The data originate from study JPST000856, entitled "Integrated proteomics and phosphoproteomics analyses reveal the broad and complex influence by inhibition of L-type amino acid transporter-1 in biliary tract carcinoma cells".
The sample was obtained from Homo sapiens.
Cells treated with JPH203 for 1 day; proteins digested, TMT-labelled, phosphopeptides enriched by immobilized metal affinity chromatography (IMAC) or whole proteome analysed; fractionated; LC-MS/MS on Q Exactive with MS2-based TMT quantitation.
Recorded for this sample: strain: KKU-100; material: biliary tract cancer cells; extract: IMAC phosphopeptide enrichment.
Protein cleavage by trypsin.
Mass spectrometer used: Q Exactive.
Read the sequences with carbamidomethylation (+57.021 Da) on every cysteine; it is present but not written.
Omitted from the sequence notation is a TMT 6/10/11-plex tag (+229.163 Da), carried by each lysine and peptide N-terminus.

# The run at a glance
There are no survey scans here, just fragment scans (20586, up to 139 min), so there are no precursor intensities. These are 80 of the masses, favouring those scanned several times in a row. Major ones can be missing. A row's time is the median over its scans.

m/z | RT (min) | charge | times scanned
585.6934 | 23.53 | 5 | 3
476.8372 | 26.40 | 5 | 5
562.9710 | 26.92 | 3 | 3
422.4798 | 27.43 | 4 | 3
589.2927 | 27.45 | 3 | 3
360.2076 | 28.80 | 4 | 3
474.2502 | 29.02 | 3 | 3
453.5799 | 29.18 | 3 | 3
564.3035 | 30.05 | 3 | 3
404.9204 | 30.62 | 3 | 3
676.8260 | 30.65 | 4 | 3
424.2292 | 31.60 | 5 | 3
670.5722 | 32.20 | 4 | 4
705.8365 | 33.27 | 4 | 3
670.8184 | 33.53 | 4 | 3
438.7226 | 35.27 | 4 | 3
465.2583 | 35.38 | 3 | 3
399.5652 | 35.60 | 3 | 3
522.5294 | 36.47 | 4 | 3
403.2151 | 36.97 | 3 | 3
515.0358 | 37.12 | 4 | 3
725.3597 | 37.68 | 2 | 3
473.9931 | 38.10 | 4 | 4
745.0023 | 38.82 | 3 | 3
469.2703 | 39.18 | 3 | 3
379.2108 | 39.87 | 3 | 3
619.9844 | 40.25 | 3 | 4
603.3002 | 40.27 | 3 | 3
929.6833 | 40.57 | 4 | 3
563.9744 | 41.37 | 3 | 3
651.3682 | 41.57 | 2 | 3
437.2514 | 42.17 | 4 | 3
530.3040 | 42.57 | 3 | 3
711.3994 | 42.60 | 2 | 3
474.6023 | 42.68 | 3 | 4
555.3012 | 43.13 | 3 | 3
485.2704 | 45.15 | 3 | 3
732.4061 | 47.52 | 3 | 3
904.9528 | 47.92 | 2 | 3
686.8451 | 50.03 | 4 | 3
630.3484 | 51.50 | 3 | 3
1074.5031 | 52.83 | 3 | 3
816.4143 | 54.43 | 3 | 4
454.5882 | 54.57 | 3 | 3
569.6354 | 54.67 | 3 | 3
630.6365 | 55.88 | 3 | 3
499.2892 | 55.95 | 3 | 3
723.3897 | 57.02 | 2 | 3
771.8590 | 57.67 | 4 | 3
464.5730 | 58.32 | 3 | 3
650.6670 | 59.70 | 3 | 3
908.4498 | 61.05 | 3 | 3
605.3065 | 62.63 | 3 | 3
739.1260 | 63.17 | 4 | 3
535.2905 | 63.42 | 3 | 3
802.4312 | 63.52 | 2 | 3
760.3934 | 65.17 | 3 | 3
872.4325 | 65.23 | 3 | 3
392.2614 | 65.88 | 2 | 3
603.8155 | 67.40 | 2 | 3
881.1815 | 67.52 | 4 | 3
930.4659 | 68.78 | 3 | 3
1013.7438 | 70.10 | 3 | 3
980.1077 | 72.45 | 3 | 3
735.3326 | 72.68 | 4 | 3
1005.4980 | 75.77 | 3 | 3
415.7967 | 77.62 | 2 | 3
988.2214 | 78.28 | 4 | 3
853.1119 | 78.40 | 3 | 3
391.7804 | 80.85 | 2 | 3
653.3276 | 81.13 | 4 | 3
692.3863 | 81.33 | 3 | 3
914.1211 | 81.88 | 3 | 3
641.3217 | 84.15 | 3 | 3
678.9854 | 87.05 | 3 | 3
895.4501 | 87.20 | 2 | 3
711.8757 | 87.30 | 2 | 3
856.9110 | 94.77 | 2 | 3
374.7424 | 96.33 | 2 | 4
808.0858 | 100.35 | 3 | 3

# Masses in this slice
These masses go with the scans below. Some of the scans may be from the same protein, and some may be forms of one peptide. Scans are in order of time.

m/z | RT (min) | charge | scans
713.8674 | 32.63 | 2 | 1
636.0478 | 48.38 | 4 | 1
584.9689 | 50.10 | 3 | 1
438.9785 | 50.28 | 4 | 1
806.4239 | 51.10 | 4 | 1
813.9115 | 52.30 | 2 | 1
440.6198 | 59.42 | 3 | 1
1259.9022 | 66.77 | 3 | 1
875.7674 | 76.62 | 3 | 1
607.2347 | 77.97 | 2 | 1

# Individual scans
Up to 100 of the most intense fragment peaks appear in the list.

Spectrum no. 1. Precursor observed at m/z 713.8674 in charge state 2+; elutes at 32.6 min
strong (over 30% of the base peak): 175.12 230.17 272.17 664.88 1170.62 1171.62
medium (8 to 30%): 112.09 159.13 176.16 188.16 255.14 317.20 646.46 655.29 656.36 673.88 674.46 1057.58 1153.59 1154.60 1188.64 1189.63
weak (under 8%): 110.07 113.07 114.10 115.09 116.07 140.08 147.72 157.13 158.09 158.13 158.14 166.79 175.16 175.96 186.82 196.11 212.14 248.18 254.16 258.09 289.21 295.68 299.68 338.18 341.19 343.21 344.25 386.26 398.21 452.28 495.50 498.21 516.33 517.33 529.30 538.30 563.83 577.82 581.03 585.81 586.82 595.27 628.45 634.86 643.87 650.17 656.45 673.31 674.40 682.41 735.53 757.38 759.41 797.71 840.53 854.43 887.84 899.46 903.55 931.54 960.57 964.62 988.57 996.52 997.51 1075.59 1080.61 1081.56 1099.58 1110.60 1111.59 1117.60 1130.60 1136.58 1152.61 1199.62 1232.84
Labelled peaks:
175.12 y1 +R
272.17 y2 +P
317.20 b1 +S
674.46 b2 +K
931.54 b4 +PC
988.57 b5 +G
158.09 y1-NH3
254.16 y2-H2O
255.14 y2-NH3
341.19 y3-H3PO4
398.21 y4-H3PO4
655.29 y6-H3PO4
656.45 b2-H2O
1057.58 b6-H3PO4
529.30 b6-H3PO4^2
577.82 b7-H3PO4^2
289.21 a1
646.46 a2
903.55 a4
960.57 a5
664.88 precursor-H3PO4^2
258.09 internal PC
112.09 imm R-NH3
230.17 intact tag
Likeliest peptide: SKPCGS[Phospho]PR
Confidence: 0.99
Lower-ranked matches: none
Source protein: Unconventional myosin-IXb (MYO9B, Q13459)

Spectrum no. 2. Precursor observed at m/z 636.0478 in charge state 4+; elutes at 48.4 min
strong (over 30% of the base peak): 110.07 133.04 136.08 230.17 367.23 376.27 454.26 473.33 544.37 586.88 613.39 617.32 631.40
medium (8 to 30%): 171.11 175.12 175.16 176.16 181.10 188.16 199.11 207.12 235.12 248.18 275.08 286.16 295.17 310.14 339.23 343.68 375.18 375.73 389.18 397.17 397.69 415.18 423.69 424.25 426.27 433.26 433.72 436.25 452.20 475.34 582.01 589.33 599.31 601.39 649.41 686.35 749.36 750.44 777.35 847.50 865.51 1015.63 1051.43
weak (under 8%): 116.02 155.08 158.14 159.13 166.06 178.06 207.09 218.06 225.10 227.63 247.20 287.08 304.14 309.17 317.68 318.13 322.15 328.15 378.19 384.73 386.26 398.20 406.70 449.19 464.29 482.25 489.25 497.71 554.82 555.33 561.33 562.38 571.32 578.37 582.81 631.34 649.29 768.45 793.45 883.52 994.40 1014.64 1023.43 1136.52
Labelled peaks:
376.27 y1 +K
475.34 y2 +V
433.72 y5^2 +HSS[Phospho]
482.25 y6^2 +P
367.23 b1 +H
454.26 b2 +S
227.63 b2^2
617.32 b3 +Y
309.17 b3^2
777.35 b4 +C
389.18 b4^2
994.40 b6 +CG
497.71 b6^2
1051.43 b7 +G
544.37 y3-H3PO4
631.40 y4-H3PO4
768.45 y5-H3PO4
384.73 y5-H3PO4^2
865.51 y6-H3PO4
433.26 y6-H3PO4^2
436.25 b2-H2O
599.31 b3-H2O
339.23 a1
426.27 a2
589.33 a3
749.36 a4
1023.43 a7
275.08 internal CGG
304.14 internal SPH-H2O
310.14 internal PTE-H2O
318.13 internal TES
322.15 internal SPH
328.15 internal PTE
415.18 internal PTES
649.29 internal PTESPH
110.07 imm H
133.04 imm C(cam)
136.08 imm Y
230.17 intact tag
Likeliest peptide: HSYCCGGLPTESPHSS[Phospho]VK
Confidence: 0.55
Lower-ranked matches: HSYCCGGLPTESPHS[Phospho]SVK, probability 0.35
Source protein: Adhesion G protein-coupled receptor L2 (ADGRL2, O95490)

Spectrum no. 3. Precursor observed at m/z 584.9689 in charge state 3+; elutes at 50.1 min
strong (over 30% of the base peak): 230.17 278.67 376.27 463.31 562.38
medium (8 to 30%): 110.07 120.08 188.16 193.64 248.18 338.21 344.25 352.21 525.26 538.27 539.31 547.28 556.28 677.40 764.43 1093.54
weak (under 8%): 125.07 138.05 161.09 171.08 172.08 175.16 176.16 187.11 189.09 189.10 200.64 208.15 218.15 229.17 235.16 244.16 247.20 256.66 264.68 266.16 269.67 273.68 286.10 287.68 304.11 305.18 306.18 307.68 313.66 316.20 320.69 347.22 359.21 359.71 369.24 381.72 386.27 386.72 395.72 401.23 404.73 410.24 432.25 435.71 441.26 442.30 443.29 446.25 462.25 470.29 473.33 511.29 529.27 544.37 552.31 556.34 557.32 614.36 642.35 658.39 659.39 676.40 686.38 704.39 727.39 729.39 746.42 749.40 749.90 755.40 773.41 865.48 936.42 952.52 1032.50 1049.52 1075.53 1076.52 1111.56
Labelled peaks:
376.27 y1 +K
463.31 y2 +S
562.38 y3 +V
677.40 y4 +D
764.43 y5 +S
865.48 y6 +T
952.52 y7 +S
386.27 b1 +R
193.64 b1^2
244.16 b2^2 +T
544.37 y3-H2O
659.39 y4-H2O
746.42 y5-H2O
470.29 b2-NH3
235.16 b2-H2O^2
556.34 b3-H3PO4
278.67 b3-H3PO4^2
352.21 b4-H3PO4^2
395.72 b5-H3PO4^2
435.71 b5-H2O^2
446.25 b6-H3PO4^2
1093.54 b8-H3PO4
547.28 b8-H3PO4^2
552.31 precursor-H3PO4^3
161.09 internal ST-CO
171.08 internal ST-H2O
187.11 internal VS
189.09 internal ST
286.10 internal TSD-H2O
304.11 internal TSD
120.08 imm F
230.17 intact tag
Likeliest peptide: RTS[Phospho]FSTSDVSK
Confidence: 0.95
Lower-ranked matches: none
Source protein: Unconventional myosin-IXb (MYO9B, Q13459)

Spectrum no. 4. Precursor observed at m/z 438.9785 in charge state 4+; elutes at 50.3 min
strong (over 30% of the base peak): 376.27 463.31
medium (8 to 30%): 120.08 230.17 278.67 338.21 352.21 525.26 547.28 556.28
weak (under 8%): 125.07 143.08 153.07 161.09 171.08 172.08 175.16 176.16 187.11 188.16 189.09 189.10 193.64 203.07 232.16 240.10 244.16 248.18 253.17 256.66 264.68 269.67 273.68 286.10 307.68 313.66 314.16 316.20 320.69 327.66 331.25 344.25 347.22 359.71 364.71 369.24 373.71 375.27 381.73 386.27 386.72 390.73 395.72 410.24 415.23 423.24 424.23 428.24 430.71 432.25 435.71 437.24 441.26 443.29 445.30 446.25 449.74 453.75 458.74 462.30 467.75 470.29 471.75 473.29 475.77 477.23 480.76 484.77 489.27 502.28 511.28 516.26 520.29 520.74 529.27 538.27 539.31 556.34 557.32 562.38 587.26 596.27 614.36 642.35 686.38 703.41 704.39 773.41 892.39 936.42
Same neutral mass as scan 3, in a different charge state and at about the same time. Shared peaks include scan 3's b1, b1^2, b2^2, y1, y2 and y3.
Labelled peaks:
376.27 y1 +K
463.31 y2 +S
232.16 y2^2
562.38 y3 +V
386.27 b1 +R
193.64 b1^2
244.16 b2^2 +T
327.66 b3^2 +S[Phospho]
596.27 b8^2
445.30 y2-H2O
467.75 y7-H2O^2
470.29 b2-NH3
556.34 b3-H3PO4
278.67 b3-H3PO4^2
703.41 b4-H3PO4
352.21 b4-H3PO4^2
395.72 b5-H3PO4^2
435.71 b5-H2O^2
446.25 b6-H3PO4^2
547.28 b8-H3PO4^2
587.26 b8-H2O^2
161.09 internal ST-CO
171.08 internal ST-H2O
187.11 internal VS
189.09 internal ST
203.07 internal SD
120.08 imm F
230.17 intact tag
Likeliest peptide: RTS[Phospho]FSTSDVSK
Confidence: 0.95
Lower-ranked matches: none
Source protein: Unconventional myosin-IXb (MYO9B, Q13459)

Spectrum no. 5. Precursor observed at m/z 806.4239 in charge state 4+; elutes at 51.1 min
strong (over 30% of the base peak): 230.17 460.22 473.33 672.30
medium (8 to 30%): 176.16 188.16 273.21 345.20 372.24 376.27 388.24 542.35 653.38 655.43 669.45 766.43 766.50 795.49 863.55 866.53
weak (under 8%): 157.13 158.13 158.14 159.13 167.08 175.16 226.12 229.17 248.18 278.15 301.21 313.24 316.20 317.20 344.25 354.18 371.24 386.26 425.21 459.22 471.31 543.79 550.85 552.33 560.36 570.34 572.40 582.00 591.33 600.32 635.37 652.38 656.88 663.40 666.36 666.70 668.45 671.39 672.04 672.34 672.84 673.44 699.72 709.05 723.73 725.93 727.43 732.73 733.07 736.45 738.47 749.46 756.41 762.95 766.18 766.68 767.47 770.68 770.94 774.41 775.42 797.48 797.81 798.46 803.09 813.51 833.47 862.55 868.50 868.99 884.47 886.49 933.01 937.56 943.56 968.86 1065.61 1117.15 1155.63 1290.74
Labelled peaks: no ion series assigned
Likeliest peptide: not identified

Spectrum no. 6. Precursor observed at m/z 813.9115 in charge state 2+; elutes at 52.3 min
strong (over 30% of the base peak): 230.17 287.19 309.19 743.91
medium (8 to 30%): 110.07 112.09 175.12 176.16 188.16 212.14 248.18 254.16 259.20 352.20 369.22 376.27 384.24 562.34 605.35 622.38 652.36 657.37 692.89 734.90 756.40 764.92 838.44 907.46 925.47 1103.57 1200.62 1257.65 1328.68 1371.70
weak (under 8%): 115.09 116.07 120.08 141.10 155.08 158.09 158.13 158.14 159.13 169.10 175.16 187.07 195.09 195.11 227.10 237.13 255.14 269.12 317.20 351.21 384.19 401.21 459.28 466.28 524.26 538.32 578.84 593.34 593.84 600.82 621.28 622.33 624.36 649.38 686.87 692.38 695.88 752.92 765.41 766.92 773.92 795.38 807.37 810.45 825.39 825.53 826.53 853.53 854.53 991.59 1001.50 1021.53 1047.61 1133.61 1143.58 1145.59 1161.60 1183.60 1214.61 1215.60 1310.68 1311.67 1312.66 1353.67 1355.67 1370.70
Labelled peaks:
175.12 y1 +R
369.22 y3 +PP
622.38 y5 +PR
287.19 b1 +G
384.24 b2 +P
538.32 b4 +PG
652.36 b5 +N
838.44 b6 +W
1355.67 b10
158.09 y1-NH3
254.16 y2-H2O
255.14 y2-NH3
351.21 y3-H2O
352.20 y3-NH3
605.35 y5-NH3
1145.59 y10-H3PO4
907.46 b7-H3PO4
621.28 b9-NH3^2
1257.65 b10-H3PO4
259.20 a1
624.36 a5
810.45 a6
764.92 precursor-H3PO4^2
269.12 internal PGN
112.09 imm R-NH3
230.17 intact tag
Likeliest peptide: GPPGNWS[Phospho]PRPPR
Confidence: 0.99
Lower-ranked matches: none
Source protein: Sequestosome-1 (SQSTM1, Q13501)

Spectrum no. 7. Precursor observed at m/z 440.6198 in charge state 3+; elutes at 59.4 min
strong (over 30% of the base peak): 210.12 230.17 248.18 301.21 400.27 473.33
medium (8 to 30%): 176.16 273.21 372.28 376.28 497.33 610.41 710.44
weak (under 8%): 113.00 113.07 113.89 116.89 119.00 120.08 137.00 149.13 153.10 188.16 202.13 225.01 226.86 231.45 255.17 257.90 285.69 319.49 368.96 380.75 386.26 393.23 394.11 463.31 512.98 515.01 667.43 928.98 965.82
Labelled peaks: no ion series assigned
Likeliest peptide: no peptide assigned

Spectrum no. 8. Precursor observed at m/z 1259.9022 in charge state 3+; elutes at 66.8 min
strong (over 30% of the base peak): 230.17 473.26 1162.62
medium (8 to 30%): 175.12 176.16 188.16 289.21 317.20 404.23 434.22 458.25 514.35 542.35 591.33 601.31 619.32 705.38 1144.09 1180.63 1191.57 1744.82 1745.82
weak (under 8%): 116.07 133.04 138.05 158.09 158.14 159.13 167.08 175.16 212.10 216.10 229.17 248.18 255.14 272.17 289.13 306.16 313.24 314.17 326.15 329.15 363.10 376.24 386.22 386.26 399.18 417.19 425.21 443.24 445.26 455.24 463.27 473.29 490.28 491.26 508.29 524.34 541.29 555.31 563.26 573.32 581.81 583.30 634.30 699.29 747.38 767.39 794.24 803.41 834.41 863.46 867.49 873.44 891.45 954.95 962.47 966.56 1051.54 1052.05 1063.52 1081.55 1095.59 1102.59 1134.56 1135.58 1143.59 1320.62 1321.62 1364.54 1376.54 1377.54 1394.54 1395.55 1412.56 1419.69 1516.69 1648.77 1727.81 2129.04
Labelled peaks:
175.12 y1 +R
306.16 y2 +M
434.22 y3 +Q
563.26 y4 +E
634.30 y5 +A
747.38 y6 +L
834.41 y7 +S
962.47 y8 +Q
1063.52 y9 +T
1134.56 y10 +A
1191.57 y11 +G
1320.62 y12 +E
1419.69 y13 +V
1744.82 y17
1051.54 y18^2 +K
1143.59 y20^2 +PS
317.20 b1 +S
404.23 b2 +S
491.26 b3 +S
619.32 b4 +Q
803.41 b6 +PS
158.09 y1-NH3
289.13 y2-NH3
417.19 y3-NH3
1727.81 y17-NH3
386.22 b2-H2O
473.26 b3-H2O
601.31 b4-H2O
1394.54 b11-H3PO4
289.21 a1
376.24 a2
463.27 a3
591.33 a4
212.10 internal PGG
314.17 internal LAE
326.15 internal PGGN
329.15 internal AEQ
363.10 internal CSD
425.21 internal PGGNV
524.34 internal PSK-H2O
542.35 internal PSK
133.04 imm C(cam)
230.17 intact tag
1052.05 y18^2 iso1
1144.09 y20^2 iso1
1321.62 y12 iso1
1395.55 b11-H3PO4 iso1
1745.82 y17 iso1
Likeliest peptide: SSSQPSS[Phospho]CCSDPSKPGGNVEGATQSLAEQMR
Confidence: 0.40
Lower-ranked matches: SSSQPSSCCS[Phospho]DPSKPGGNVEGATQSLAEQMR, probability 0.25; SSSQPSSCCSDPS[Phospho]KPGGNVEGATQSLAEQMR, probability 0.25
Source protein: Sequestosome-1 (SQSTM1, Q13501)

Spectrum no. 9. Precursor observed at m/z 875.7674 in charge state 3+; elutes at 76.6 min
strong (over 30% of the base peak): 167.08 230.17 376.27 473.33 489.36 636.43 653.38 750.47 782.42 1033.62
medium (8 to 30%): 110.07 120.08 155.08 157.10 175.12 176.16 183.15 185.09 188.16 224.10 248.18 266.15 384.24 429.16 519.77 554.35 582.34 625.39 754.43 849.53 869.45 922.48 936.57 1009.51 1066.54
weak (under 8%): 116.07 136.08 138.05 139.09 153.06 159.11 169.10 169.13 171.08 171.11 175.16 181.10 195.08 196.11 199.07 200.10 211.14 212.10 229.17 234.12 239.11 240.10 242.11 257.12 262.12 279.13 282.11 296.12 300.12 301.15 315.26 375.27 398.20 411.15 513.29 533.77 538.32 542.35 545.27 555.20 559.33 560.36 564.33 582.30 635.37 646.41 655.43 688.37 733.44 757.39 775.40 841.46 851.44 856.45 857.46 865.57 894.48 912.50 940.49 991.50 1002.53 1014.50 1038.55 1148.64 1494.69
Labelled peaks:
376.27 y1 +K
489.36 y2 +L
636.43 y3 +F
750.47 y4 +N
849.53 y5 +V
936.57 y6 +S
1033.62 y7 +P
1148.64 y8 +D
384.24 b2 +PG
582.34 b4 +PT
653.38 b5 +A
782.42 b6 +E
869.45 b7 +S
940.49 b8 +A
733.44 y4-NH3
564.33 b4-H2O
635.37 b5-H2O
851.44 b7-H2O
922.48 b8-H2O
1009.51 b9-H3PO4
1066.54 b10-H3PO4
1494.69 b14-H3PO4
554.35 a4
625.39 a5
754.43 a6
841.46 a7
912.50 a8
155.08 internal GP
157.10 internal PS-CO
167.08 internal PS-H2O
185.09 internal PS
224.10 internal GPS-H2O
234.12 internal NF-CO
242.11 internal GPS
262.12 internal NF
282.11 internal DPS-H2O
300.12 internal DPS
301.15 internal SVN
398.20 internal PSVN
429.16 internal PSED
545.27 internal PSVNF
120.08 imm F
230.17 intact tag
Likeliest peptide: PGPTAESAS[Phospho]GPSEDPSVNFLK
Confidence: 0.98
Lower-ranked matches: none
Source protein: Sequestosome-1 (SQSTM1, Q13501)

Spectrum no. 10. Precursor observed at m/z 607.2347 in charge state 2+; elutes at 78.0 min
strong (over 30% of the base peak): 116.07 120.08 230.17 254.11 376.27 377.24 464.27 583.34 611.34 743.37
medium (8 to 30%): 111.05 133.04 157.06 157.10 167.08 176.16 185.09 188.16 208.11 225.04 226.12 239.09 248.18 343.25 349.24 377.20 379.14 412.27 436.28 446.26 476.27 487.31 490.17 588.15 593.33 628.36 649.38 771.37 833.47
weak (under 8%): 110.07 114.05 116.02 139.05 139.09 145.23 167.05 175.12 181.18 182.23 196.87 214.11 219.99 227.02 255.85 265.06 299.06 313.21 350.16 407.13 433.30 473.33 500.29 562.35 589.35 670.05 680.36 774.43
Labelled peaks:
116.07 y1 +P
377.24 b1 +F
464.27 b2 +S
611.34 b3 +F
771.37 b4 +C
185.09 y2-H3PO4
265.06 y2-H2O
446.26 b2-H2O
593.33 b3-H2O
349.24 a1
436.28 a2
583.34 a3
743.37 a4
120.08 imm F
133.04 imm C(cam)
230.17 intact tag
Likeliest peptide: FSFCCS[Phospho]P
Confidence: 0.99
Lower-ranked matches: none
Source protein: Sequestosome-1 (SQSTM1, Q13501)

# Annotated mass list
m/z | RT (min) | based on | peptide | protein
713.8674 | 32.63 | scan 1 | SKPCGS[Phospho]PR | MYO9B
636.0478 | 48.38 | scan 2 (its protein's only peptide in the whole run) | HSYCCGGLPTESPHSS[Phospho]VK (site uncertain) | ADGRL2 (rests on one peptide)
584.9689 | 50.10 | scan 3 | RTS[Phospho]FSTSDVSK | MYO9B
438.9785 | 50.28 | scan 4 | RTS[Phospho]FSTSDVSK | MYO9B
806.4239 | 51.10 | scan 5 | unassigned | -
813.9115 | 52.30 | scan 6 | GPPGNWS[Phospho]PRPPR | SQSTM1
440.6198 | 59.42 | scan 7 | unassigned | -
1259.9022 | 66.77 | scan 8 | SSSQPSS[Phospho]CCSDPSKPGGNVEGATQSLAEQMR (site uncertain) | SQSTM1
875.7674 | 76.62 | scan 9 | PGPTAESAS[Phospho]GPSEDPSVNFLK | SQSTM1
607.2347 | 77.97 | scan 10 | FSFCCS[Phospho]P | SQSTM1

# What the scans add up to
- Scans 1, 3 and 4: 2 peptides of Unconventional myosin-IXb (MYO9B, Q13459). These scans cover residues 1276-1283 and 1352-1362 of its 2157 residues.
- Scans 6, 8, 9 and 10: 4 peptides of Sequestosome-1 (SQSTM1, Q13501). These scans cover residues 23-29, 201-212, 218-238 and 282-312 of its 440 residues.